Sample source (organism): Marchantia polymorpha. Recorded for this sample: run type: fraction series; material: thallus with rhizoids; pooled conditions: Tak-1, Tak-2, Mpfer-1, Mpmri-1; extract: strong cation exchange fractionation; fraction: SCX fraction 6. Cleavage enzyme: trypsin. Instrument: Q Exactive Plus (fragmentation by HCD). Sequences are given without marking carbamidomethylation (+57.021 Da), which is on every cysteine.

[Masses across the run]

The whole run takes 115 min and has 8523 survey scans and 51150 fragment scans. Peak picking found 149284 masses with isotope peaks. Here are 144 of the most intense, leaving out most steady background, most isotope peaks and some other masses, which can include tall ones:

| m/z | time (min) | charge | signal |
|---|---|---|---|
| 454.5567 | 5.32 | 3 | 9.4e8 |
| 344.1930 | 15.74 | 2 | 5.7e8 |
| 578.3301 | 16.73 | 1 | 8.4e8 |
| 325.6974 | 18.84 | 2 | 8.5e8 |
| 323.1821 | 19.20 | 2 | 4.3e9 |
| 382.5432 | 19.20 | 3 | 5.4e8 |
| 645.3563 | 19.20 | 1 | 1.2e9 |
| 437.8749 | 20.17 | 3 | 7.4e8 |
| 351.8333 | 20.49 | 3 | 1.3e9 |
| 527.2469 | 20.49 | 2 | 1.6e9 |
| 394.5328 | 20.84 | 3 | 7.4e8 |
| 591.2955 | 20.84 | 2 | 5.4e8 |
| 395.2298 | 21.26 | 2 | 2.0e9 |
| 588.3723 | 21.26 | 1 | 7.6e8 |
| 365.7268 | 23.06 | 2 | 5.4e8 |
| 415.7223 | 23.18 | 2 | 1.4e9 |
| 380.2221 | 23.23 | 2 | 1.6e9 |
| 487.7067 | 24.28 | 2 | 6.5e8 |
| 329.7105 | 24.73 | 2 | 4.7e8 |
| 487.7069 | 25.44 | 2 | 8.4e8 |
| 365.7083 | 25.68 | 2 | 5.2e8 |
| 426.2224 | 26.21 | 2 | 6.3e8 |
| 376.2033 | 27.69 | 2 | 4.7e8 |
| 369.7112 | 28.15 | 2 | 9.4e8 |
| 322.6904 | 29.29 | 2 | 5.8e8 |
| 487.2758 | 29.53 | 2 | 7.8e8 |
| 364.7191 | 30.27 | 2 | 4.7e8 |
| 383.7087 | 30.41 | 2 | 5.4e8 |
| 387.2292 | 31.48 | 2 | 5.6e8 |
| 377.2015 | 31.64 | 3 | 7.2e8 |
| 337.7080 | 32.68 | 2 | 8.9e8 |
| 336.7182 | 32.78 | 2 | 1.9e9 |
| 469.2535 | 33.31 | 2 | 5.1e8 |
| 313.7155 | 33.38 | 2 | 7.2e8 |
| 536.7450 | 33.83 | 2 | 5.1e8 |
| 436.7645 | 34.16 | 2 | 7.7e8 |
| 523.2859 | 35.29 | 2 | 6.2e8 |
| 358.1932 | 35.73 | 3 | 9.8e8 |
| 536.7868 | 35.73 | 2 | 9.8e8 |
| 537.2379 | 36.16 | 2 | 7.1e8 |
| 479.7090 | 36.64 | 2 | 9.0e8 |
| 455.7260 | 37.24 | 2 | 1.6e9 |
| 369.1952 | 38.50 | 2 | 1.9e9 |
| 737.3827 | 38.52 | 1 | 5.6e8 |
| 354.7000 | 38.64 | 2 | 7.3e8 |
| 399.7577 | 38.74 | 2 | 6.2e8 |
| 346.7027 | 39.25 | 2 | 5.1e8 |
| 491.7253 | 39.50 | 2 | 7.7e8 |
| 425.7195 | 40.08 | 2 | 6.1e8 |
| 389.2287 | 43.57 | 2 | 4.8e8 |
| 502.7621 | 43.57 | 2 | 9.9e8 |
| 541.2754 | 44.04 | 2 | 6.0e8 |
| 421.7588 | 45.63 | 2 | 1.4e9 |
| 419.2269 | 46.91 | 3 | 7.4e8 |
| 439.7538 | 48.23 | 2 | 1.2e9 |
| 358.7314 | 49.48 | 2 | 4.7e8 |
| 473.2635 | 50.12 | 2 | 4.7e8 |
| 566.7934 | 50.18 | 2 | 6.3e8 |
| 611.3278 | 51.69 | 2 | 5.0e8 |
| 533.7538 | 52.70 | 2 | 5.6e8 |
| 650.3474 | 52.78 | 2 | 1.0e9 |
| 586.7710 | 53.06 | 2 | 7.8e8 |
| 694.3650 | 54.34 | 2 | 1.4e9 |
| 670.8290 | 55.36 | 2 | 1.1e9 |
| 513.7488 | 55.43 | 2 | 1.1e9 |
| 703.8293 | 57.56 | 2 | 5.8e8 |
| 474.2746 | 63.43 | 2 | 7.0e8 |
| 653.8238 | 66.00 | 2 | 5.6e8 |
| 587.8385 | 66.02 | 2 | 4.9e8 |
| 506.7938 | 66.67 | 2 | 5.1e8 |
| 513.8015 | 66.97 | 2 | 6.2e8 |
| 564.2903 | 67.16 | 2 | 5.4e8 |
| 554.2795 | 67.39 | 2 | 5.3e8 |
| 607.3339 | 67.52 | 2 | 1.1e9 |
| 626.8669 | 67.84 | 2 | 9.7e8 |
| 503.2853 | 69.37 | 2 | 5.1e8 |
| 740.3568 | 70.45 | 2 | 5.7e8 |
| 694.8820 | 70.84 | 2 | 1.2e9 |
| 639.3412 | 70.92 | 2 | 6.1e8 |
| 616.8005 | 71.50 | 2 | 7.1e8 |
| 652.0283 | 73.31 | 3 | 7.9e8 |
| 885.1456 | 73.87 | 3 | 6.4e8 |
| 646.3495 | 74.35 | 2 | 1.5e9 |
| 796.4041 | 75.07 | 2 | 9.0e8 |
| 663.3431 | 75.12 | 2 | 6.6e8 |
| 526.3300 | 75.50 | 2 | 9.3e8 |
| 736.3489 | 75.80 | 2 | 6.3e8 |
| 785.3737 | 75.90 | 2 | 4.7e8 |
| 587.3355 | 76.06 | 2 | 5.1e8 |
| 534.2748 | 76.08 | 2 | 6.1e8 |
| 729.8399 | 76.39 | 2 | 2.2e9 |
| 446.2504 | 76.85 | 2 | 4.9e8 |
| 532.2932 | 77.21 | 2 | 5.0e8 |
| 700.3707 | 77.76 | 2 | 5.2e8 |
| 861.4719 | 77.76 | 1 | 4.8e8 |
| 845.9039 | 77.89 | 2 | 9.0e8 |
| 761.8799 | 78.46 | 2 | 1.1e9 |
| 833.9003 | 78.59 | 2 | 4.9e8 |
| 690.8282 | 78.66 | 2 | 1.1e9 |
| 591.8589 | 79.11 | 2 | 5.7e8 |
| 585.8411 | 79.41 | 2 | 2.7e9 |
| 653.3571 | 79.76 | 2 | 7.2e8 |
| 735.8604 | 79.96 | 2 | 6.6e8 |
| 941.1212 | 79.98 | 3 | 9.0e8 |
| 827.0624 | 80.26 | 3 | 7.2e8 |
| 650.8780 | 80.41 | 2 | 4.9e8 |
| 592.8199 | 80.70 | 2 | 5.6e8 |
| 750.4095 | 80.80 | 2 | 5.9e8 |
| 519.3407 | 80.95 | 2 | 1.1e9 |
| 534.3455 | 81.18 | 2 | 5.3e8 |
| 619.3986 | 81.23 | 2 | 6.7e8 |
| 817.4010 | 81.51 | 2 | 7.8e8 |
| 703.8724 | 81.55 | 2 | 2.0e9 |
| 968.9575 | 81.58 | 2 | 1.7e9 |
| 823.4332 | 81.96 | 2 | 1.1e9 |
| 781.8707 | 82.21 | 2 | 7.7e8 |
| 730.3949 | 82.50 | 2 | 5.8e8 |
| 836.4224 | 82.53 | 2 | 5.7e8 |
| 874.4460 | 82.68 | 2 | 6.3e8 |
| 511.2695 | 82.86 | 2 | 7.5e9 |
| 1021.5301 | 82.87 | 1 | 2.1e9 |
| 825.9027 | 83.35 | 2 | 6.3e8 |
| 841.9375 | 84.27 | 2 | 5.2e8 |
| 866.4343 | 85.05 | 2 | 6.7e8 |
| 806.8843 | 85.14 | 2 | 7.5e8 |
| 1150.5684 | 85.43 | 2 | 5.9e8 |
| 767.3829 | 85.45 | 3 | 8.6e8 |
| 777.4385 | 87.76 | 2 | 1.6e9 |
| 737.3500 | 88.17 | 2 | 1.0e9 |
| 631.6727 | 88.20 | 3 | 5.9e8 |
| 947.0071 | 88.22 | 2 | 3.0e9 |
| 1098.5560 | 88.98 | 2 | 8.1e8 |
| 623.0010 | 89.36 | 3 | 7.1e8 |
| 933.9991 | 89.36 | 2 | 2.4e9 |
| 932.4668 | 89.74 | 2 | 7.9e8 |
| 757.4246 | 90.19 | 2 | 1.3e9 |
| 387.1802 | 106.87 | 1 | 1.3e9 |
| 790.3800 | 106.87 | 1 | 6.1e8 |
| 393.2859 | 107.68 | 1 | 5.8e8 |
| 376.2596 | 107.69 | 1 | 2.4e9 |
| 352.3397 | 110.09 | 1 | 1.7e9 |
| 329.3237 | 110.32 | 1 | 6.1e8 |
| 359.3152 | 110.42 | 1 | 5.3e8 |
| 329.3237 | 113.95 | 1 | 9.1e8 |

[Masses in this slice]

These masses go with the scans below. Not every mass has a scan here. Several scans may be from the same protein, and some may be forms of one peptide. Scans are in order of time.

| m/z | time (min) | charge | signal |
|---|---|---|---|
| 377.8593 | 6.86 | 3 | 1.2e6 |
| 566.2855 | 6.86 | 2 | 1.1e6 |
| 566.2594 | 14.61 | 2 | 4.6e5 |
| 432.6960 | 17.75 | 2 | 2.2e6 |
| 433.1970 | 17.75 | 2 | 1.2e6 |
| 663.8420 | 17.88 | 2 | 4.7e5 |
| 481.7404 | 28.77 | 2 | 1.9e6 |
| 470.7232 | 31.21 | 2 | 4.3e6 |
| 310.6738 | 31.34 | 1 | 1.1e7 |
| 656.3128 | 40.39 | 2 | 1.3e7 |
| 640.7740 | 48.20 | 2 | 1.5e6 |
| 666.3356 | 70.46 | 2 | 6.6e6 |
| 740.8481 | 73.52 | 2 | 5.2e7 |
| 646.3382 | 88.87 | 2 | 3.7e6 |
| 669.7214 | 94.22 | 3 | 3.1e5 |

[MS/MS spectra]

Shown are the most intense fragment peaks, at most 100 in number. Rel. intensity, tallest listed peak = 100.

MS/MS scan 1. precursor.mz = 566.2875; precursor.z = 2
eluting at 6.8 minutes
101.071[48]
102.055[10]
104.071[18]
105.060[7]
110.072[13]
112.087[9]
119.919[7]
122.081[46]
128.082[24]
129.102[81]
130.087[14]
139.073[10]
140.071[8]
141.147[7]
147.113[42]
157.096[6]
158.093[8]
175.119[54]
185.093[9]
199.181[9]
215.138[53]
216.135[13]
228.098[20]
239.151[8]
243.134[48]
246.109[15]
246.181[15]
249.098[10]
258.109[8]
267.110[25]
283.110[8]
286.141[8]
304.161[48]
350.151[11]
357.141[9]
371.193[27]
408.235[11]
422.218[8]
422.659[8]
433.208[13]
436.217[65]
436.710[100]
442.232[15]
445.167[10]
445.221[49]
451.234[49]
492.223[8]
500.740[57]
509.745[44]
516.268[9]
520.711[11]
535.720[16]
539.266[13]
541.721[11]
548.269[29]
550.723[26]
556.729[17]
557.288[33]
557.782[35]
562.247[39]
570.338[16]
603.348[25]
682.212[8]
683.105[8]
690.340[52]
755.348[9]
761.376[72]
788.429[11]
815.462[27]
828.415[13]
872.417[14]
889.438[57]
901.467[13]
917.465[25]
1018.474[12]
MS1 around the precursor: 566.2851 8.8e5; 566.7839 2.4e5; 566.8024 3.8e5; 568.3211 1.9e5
ID: LEQAKEEER
Conf.: almost certain, 99%
From: CWF21 domain-containing protein (AXG93_517s1310, A0A176VLH2)
Matched peaks: 175.119: y1+, 304.161: y2+, 433.208: y3+, 562.247: y4+, 690.340: y5+, 761.376: y6+, 889.438: y7+, 445.221: y7++, 1018.474: y8+, 509.745: y8++, 243.134: b2+, 371.193: b3+, 442.232: b4+, 828.415: b7+, 158.093: y1-NH3+, 872.417: y7-NH3+, 436.217: y7-H2O++, 436.710: y7-NH3++, 500.740: y8-H2O++, 215.138: a2+, 557.288: prec-H2O++, 557.782: prec-NH3++, 258.109: EQ internal, 101.071: Imm-Q, 102.055: Imm-E, 112.087: Imm-R-NH3

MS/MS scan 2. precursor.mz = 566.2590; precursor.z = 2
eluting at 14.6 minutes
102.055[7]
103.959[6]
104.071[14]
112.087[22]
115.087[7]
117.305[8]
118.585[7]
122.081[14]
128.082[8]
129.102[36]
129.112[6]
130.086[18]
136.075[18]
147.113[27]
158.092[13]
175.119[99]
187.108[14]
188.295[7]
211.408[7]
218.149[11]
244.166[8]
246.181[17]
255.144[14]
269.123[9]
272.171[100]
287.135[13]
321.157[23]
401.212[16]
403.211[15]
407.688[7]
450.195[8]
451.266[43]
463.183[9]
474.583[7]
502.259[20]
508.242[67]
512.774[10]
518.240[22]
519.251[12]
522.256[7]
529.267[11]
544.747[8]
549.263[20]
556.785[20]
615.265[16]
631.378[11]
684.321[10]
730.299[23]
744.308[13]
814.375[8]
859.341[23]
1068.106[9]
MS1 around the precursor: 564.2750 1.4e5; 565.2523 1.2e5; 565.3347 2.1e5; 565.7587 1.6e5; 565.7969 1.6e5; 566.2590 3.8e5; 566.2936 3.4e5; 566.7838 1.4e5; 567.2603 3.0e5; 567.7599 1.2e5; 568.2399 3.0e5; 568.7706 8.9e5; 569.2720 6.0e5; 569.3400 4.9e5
ID: DVRDEDEPR isolated at M+1
Conf.: almost certain, 99%
From: CWF21 domain-containing protein (AXG93_517s1310, A0A176VLH2)
Matched peaks: 175.119: y1+, 272.171: y2+, 401.212: y3+, 508.242: y8++, 730.299: b6+, 859.341: b7+, 158.092: y1-NH3+, 255.144: y2-NH3+, 450.195: y7-NH3++, 187.108: a2+, 102.055: Imm-E, 112.087: Imm-R-NH3, 129.112: Imm-R

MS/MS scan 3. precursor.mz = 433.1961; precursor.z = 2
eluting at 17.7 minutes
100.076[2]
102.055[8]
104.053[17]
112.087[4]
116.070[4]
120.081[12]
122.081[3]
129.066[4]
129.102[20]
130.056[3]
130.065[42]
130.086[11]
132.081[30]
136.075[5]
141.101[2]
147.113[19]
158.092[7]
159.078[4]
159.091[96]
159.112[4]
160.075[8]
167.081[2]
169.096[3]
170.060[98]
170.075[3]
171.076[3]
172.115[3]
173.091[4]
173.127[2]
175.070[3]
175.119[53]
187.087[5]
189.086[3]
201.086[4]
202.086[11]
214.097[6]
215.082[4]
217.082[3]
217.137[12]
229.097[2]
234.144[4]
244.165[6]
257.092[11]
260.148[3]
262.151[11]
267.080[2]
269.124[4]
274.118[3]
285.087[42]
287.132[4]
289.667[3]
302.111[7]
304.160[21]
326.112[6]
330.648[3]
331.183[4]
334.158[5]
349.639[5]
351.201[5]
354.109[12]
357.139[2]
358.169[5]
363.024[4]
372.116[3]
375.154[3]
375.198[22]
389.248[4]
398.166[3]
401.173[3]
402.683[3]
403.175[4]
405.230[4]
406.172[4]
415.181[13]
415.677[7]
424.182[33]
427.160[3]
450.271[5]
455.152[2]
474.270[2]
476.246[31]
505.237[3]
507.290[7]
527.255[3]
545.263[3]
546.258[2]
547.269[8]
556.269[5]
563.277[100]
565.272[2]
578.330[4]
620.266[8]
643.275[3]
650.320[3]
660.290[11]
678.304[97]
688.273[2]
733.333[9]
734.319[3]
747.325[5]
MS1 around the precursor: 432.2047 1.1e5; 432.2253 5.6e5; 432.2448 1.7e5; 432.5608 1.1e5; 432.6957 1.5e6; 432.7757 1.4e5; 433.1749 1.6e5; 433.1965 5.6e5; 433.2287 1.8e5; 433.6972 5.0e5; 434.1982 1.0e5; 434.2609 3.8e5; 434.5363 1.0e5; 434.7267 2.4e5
ID: WDSTAER isolated at M+1
Conf.: almost certain, 99%
From: UBX domain-containing protein (AXG93_2490s1380, A0A176W5N8)
Matched peaks: 175.119: y1+, 304.160: y2+, 375.198: y3+, 476.246: y4+, 563.277: y5+, 678.304: y6+, 302.111: b2+, 158.092: y1-NH3+, 287.132: y2-NH3+, 358.169: y3-NH3+, 545.263: y5-H2O+, 660.290: y6-H2O+, 330.648: y6-H2O++, 274.118: a2+, 424.182: prec-NH3++, 171.076: ST-H2O internal, 173.091: TA internal, 189.086: ST internal, 201.086: AE internal, 102.055: Imm-E, 112.087: Imm-R-NH3, 159.091: Imm-W

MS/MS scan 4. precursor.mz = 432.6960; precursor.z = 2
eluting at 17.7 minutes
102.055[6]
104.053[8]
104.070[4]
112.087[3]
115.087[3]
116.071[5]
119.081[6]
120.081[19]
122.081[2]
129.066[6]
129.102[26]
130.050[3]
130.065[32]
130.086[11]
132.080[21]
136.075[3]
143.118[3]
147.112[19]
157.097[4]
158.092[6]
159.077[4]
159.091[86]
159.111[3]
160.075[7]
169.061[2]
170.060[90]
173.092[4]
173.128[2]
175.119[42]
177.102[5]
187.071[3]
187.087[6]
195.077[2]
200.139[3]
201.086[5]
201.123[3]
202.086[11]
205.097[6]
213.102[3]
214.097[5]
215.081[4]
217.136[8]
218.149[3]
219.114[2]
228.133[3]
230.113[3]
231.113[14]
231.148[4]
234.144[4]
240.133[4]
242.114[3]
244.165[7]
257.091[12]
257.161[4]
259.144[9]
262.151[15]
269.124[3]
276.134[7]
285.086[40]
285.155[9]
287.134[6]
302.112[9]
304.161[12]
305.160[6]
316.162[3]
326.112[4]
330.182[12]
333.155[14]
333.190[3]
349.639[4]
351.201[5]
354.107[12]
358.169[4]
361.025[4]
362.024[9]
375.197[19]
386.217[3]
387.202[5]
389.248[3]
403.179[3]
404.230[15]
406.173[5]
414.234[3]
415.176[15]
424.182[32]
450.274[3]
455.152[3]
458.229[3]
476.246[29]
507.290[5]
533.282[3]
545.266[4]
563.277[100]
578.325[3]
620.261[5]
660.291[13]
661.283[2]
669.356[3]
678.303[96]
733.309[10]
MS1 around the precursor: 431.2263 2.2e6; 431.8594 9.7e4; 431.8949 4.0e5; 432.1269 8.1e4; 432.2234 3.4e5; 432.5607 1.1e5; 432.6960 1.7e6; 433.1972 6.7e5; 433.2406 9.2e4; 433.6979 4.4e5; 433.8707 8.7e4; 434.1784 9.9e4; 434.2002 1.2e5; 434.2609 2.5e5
ID: WDSTAER
Conf.: almost certain, 99%
From: UBX domain-containing protein (AXG93_2490s1380, A0A176W5N8)
Matched peaks: 175.119: y1+, 304.161: y2+, 375.197: y3+, 476.246: y4+, 563.277: y5+, 678.303: y6+, 302.112: b2+, 158.092: y1-NH3+, 287.134: y2-NH3+, 358.169: y3-NH3+, 230.113: y4-NH3++, 545.266: y5-H2O+, 660.291: y6-H2O+, 661.283: y6-NH3+, 424.182: prec-NH3++, 173.092: TA internal, 201.086: AE internal, 102.055: Imm-E, 112.087: Imm-R-NH3, 159.091: Imm-W

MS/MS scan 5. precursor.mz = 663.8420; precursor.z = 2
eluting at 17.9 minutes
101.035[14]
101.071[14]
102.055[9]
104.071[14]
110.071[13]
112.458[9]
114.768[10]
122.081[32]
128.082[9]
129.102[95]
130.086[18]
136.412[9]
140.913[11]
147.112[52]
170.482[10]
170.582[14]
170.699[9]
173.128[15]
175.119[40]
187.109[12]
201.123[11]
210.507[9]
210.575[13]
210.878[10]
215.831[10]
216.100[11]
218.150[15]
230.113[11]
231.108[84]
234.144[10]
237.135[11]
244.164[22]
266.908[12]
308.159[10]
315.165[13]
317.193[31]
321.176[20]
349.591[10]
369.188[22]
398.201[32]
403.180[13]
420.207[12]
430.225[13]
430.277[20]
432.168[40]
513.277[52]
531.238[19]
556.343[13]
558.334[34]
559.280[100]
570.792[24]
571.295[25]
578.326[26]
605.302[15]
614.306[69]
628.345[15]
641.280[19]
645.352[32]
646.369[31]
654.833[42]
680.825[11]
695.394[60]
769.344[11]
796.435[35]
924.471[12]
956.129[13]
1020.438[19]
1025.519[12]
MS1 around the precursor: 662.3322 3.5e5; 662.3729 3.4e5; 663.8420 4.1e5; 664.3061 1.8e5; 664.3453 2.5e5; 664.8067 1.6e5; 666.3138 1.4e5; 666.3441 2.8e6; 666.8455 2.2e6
ID: VSDTQTHQIAAR
Conf.: almost certain, 99%
From: CWF21 domain-containing protein (AXG93_517s1310, A0A176VLH2)
Matched peaks: 175.119: y1+, 317.193: y3+, 430.277: y4+, 558.334: y5+, 695.394: y6+, 796.435: y7+, 513.277: y9++, 570.792: y10++, 614.306: y11++, 187.109: b2+, 403.180: b4+, 531.238: b5+, 769.344: b7+, 605.302: y11-H2O++, 654.833: prec-H2O++, 432.168: SDTQ internal, 101.071: Imm-Q, 110.071: Imm-H, 571.295: y10++ 13C

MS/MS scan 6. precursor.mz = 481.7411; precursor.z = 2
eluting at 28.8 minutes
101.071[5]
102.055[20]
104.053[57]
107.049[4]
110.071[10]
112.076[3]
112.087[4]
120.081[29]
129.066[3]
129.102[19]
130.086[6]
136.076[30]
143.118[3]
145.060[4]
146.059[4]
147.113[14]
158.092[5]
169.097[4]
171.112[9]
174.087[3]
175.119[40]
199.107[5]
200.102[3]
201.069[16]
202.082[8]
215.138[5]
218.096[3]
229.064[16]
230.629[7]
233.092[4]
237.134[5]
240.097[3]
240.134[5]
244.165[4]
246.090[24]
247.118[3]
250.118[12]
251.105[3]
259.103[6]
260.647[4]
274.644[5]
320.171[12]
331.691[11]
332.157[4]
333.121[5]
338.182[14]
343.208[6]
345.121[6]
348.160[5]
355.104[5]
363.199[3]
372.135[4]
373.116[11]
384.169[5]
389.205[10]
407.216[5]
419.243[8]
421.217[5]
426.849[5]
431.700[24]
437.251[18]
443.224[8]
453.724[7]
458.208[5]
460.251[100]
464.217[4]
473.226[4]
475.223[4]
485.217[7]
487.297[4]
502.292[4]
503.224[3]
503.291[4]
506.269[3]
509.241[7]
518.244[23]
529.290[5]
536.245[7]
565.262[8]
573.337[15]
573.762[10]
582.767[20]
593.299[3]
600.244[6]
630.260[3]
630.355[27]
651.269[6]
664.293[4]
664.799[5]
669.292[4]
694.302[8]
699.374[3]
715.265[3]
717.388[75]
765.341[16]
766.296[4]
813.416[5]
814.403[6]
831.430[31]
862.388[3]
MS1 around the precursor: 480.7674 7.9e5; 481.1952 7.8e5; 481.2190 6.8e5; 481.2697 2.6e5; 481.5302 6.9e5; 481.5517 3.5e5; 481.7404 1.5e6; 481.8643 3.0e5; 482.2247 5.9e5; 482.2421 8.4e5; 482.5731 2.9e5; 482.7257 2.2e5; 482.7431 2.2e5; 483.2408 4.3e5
ID: MNSGLPSTR
Conf.: almost certain, 99%
From: UBX domain-containing protein (AXG93_2490s1380, A0A176W5N8)
Matched peaks: 175.119: y1+, 363.199: y3+, 460.251: y4+, 230.629: y4++, 573.337: y5+, 630.355: y6+, 717.388: y7+, 831.430: y8+, 246.090: b2+, 333.121: b3+, 503.224: b5+, 158.092: y1-NH3+, 443.224: y4-NH3+, 699.374: y7-H2O+, 813.416: y8-H2O+, 814.403: y8-NH3+, 407.216: y8-H2O++, 229.064: b2-NH3+, 372.135: b4-H2O+, 373.116: b4-NH3+, 485.217: b5-H2O+, 218.096: a2+, 473.226: prec-NH3++, 143.118: GL-CO internal, 145.060: SG internal, 171.112: GL internal, 174.087: NS-CO internal, 202.082: NS internal, 259.103: NSG internal, 104.053: Imm-M, 112.087: Imm-R-NH3

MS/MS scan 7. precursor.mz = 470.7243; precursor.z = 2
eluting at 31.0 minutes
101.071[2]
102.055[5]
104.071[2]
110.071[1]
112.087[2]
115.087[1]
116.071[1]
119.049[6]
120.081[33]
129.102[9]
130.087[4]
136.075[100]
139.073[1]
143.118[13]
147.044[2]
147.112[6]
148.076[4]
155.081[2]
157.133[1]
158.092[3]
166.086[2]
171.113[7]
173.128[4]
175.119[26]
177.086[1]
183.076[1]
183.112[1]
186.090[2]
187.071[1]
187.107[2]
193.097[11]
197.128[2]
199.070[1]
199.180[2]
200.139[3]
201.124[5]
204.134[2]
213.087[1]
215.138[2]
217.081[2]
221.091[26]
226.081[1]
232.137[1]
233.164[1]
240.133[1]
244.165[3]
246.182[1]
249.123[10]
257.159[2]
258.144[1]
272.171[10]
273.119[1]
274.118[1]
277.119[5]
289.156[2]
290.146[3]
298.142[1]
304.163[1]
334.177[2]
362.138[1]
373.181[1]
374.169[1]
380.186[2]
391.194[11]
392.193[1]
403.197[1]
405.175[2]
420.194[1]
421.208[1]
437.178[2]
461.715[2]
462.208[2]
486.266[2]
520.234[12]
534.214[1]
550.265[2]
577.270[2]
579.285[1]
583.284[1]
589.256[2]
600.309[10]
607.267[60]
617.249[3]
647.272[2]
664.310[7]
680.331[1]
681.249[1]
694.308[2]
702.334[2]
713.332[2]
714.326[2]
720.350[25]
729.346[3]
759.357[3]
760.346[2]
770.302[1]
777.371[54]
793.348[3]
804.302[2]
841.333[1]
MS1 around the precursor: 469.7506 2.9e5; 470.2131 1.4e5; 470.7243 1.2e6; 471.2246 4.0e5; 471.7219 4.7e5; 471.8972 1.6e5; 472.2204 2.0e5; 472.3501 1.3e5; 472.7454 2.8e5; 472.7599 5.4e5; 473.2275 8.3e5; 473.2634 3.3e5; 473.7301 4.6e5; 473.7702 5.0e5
ID: YGLSETDR
Conf.: almost certain, 99%
From: SGNH hydrolase-type esterase domain-containing protein (Mp_4g04130, A0AAF6B664)
Matched peaks: 175.119: y1+, 290.146: y2+, 391.194: y3+, 520.234: y4+, 607.267: y5+, 720.350: y6+, 777.371: y7+, 221.091: b2+, 334.177: b3+, 421.208: b4+, 158.092: y1-NH3+, 273.119: y2-NH3+, 373.181: y3-H2O+, 374.169: y3-NH3+, 589.256: y5-H2O+, 702.334: y6-H2O+, 759.357: y7-H2O+, 760.346: y7-NH3+, 380.186: y7-H2O++, 403.197: b4-H2O+, 193.097: a2+, 461.715: prec-H2O++, 462.208: prec-NH3++, 143.118: GL-CO internal, 171.113: GL internal, 173.128: LS-CO internal, 183.112: LS-H2O internal, 199.070: SE-H2O internal, 201.124: LS internal, 217.081: SE internal, 240.133: GLS-H2O internal, 258.144: GLS internal, 102.055: Imm-E, 112.087: Imm-R-NH3, 136.075: Imm-Y

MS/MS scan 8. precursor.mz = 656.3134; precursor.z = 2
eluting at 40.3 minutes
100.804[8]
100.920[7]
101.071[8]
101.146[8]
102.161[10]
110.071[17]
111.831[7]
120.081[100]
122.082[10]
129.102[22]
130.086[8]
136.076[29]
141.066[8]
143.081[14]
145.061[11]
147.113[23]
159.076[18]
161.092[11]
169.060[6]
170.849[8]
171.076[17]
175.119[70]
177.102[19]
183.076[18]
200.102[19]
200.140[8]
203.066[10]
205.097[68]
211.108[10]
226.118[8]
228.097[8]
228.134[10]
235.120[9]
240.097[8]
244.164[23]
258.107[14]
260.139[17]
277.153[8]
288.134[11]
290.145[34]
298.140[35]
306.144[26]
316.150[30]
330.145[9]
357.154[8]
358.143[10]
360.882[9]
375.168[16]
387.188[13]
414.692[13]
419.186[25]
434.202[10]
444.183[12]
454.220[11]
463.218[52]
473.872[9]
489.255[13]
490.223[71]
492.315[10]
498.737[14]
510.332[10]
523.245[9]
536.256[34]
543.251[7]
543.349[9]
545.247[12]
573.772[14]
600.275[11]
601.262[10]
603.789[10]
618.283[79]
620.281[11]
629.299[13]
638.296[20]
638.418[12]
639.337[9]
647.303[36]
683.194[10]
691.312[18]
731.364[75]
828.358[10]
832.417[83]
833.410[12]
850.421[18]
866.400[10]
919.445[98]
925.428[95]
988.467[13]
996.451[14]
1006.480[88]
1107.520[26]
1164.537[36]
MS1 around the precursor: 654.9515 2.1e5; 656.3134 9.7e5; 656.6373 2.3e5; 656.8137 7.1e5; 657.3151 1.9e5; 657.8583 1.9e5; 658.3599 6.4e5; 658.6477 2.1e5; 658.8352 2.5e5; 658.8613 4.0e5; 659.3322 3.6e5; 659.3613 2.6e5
ID: FGTSSTLQAEDR
Conf.: almost certain, 99%
From: SGNH hydrolase-type esterase domain-containing protein (Mp_4g04130, A0AAF6B664)
Matched peaks: 175.119: y1+, 290.145: y2+, 419.186: y3+, 490.223: y4+, 618.283: y5+, 731.364: y6+, 832.417: y7+, 919.445: y8+, 1006.480: y9+, 1107.520: y10+, 1164.537: y11+, 205.097: b2+, 306.144: b3+, 600.275: y5-H2O+, 601.262: y5-NH3+, 988.467: y9-H2O+, 573.772: y11-H2O++, 288.134: b3-H2O+, 375.168: b4-H2O+, 177.102: a2+, 647.303: prec-H2O++, 141.066: GT-H2O internal, 159.076: GT internal, 200.102: QA internal, 101.071: Imm-Q, 120.081: Imm-F

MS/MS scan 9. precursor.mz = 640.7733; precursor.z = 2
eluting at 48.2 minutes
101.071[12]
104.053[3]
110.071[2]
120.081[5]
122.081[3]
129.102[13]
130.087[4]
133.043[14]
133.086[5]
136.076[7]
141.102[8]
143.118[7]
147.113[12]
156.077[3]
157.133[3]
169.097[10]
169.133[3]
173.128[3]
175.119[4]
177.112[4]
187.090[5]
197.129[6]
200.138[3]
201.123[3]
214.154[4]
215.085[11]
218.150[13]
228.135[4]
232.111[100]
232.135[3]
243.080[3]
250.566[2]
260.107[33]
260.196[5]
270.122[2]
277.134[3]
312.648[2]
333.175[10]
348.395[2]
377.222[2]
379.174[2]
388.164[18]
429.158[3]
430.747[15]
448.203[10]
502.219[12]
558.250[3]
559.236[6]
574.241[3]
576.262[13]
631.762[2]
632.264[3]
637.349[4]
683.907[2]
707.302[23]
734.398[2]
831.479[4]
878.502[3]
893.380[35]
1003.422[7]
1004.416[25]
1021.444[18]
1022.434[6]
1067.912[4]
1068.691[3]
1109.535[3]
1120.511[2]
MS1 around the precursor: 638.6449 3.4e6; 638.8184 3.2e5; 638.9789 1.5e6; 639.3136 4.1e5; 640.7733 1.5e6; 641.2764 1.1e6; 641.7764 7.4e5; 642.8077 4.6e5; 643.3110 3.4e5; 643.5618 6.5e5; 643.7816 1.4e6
ID: CVQWMQDDAK
Conf.: almost certain, 99%
From: SGNH hydrolase-type esterase domain-containing protein (Mp_4g04130, A0AAF6B664)
Matched peaks: 147.113: y1+, 218.150: y2+, 333.175: y3+, 448.203: y4+, 576.262: y5+, 707.302: y6+, 893.380: y7+, 1021.444: y8+, 1120.511: y9+, 260.107: b2+, 388.164: b3+, 574.241: b4+, 129.102: y1-H2O+, 130.087: y1-NH3+, 200.138: y2-H2O+, 201.123: y2-NH3+, 558.250: y5-H2O+, 559.236: y5-NH3+, 1003.422: y8-H2O+, 1004.416: y8-NH3+, 502.219: y8-H2O++, 133.043: a1+, 232.111: a2+, 631.762: prec-H2O++, 632.264: prec-NH3++, 228.135: VQ internal, 101.071: Imm-Q, 104.053: Imm-M

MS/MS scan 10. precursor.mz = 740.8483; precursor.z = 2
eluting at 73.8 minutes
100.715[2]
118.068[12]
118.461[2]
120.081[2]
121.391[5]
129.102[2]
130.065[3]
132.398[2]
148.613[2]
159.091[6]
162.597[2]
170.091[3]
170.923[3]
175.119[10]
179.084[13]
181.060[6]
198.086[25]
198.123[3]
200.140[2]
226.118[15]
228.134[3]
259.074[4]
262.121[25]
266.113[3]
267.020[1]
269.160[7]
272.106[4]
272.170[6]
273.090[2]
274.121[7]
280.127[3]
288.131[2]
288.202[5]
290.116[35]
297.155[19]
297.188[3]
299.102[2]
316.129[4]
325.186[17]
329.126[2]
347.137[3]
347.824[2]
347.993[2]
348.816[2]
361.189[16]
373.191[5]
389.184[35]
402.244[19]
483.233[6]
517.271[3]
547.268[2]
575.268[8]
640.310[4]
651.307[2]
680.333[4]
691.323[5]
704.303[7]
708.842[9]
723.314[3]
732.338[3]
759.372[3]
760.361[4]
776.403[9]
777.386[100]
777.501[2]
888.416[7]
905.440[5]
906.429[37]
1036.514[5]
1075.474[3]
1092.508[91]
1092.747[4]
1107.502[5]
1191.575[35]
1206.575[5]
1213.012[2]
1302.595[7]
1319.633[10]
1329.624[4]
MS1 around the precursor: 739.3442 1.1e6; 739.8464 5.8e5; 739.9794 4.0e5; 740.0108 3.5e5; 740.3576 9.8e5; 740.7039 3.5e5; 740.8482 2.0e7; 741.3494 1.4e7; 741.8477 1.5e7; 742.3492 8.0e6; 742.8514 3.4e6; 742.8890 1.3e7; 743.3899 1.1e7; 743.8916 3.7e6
ID: no confident match

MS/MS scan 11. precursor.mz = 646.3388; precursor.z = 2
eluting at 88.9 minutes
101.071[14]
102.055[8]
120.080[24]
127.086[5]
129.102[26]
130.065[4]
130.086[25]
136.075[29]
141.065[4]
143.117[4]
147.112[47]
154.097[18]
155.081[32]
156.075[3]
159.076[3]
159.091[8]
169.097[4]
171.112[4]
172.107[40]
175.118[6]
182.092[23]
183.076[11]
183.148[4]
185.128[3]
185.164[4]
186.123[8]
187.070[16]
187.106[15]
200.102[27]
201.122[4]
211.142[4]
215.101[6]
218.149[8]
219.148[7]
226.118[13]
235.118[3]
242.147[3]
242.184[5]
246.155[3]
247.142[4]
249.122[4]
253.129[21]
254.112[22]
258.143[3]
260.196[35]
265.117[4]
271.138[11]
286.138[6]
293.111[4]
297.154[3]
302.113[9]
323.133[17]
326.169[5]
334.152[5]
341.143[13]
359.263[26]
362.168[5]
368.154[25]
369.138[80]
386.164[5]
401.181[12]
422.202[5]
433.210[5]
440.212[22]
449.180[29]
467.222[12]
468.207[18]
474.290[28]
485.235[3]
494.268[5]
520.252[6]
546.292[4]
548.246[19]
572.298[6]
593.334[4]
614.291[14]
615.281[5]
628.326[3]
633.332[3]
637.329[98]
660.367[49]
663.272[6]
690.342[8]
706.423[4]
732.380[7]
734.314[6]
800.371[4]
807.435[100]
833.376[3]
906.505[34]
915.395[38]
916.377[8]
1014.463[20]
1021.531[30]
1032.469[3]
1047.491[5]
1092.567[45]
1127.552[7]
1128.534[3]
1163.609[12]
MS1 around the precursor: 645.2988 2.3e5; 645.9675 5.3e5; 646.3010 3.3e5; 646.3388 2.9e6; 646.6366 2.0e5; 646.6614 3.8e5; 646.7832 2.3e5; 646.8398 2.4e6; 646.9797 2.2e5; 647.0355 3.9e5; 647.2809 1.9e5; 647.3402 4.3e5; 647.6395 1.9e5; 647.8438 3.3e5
ID: QAADVFWDVLK
Conf.: almost certain, 99%
From: SGNH hydrolase-type esterase domain-containing protein (Mp_4g04130, A0AAF6B664)
Matched peaks: 147.112: y1+, 260.196: y2+, 359.263: y3+, 474.290: y4+, 660.367: y5+, 807.435: y6+, 906.505: y7+, 1021.531: y8+, 1092.567: y9+, 1163.609: y10+, 200.102: b2+, 271.138: b3+, 386.164: b4+, 485.235: b5+, 1032.469: b9+, 129.102: y1-H2O+, 130.086: y1-NH3+, 242.184: y2-H2O+, 182.092: b2-H2O+, 183.076: b2-NH3+, 253.129: b3-H2O+, 254.112: b3-NH3+, 368.154: b4-H2O+, 369.138: b4-NH3+, 467.222: b5-H2O+, 468.207: b5-NH3+, 614.291: b6-H2O+, 800.371: b7-H2O+, 915.395: b8-H2O+, 916.377: b8-NH3+, 1014.463: b9-H2O+, 1127.552: b10-H2O+, 1128.534: b10-NH3+, 101.071: a1+, 172.107: a2+, 637.329: prec-H2O++, 159.076: AD-CO internal, 187.070: AD internal, 187.106: DV-CO internal, 215.101: DV internal, 219.148: VF-CO internal, 247.142: VF internal, 286.138: ADV internal, 302.113: WD internal, 334.152: FW internal, 362.168: DVF internal, 401.181: WDV internal, 449.180: FWD internal, 548.246: DVFW internal, 120.080: Imm-F, 159.091: Imm-W

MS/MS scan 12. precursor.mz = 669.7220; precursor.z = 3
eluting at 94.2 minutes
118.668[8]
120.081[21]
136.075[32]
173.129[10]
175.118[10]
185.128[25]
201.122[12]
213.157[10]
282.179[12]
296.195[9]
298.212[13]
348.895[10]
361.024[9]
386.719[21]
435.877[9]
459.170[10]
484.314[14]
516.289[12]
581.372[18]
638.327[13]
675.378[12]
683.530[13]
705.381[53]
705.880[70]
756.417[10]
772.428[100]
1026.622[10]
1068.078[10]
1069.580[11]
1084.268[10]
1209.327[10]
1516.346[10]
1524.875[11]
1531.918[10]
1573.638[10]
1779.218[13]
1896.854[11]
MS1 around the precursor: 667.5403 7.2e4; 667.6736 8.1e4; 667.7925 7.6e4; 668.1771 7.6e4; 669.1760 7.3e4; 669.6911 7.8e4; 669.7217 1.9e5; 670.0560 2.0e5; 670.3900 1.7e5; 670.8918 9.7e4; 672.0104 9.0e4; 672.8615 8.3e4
ID: IAIVSLPPLGCLPSQITAR isolated at M+1
Conf.: highly likely, 90%
From: SGNH hydrolase-type esterase domain-containing protein (Mp_4g04130, A0AAF6B664)
Matched peaks: 175.118: y1+, 675.378: y6+, 772.428: y7+, 386.719: y7++, 705.381: y13++, 185.128: b2+, 298.212: b3+, 484.314: b5+, 705.880: y13++ 13C

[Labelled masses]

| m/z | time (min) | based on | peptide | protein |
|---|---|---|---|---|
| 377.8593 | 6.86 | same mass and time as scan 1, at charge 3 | LEQAKEEER | CWF21 domain-containing protein (A0A176VLH2) |
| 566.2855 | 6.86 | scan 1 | LEQAKEEER | CWF21 domain-containing protein (A0A176VLH2) |
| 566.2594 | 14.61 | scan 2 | DVRDEDEPR isolated at M+1 | CWF21 domain-containing protein (A0A176VLH2) |
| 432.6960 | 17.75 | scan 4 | WDSTAER | UBX domain-containing protein (A0A176W5N8) |
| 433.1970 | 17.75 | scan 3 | WDSTAER isolated at M+1 | UBX domain-containing protein (A0A176W5N8) |
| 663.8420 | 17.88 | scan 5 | VSDTQTHQIAAR | CWF21 domain-containing protein (A0A176VLH2) |
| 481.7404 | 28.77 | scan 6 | MNSGLPSTR | UBX domain-containing protein (A0A176W5N8) |
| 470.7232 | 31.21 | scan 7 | YGLSETDR | SGNH hydrolase-type esterase domain-containing protein (A0AAF6B664) |
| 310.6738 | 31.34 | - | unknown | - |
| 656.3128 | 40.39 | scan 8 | FGTSSTLQAEDR | SGNH hydrolase-type esterase domain-containing protein (A0AAF6B664) |
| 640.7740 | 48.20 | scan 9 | CVQWMQDDAK | SGNH hydrolase-type esterase domain-containing protein (A0AAF6B664) |
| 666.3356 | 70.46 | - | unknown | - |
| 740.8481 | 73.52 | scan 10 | unknown | - |
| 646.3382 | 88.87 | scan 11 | QAADVFWDVLK | SGNH hydrolase-type esterase domain-containing protein (A0AAF6B664) |
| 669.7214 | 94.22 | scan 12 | IAIVSLPPLGCLPSQITAR isolated at M+1 | SGNH hydrolase-type esterase domain-containing protein (A0AAF6B664) |

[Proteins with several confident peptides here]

- Scans 1, 2 and 5: 3 peptides of CWF21 domain-containing protein (AXG93_517s1310, A0A176VLH2). These scans cover residues 112-123, 238-246 and 319-327 of its 398 residues.
- Scans 3, 4 and 6: 2 peptides of UBX domain-containing protein (AXG93_2490s1380, A0A176W5N8). These scans cover residues 76-91 of its 533 residues.
- Scans 7, 8, 9, 11 and 12: 5 peptides of SGNH hydrolase-type esterase domain-containing protein (Mp_4g04130, A0AAF6B664). These scans cover residues 236-254, 261-270, 311-318, 360-370 and 375-386 of its 395 residues.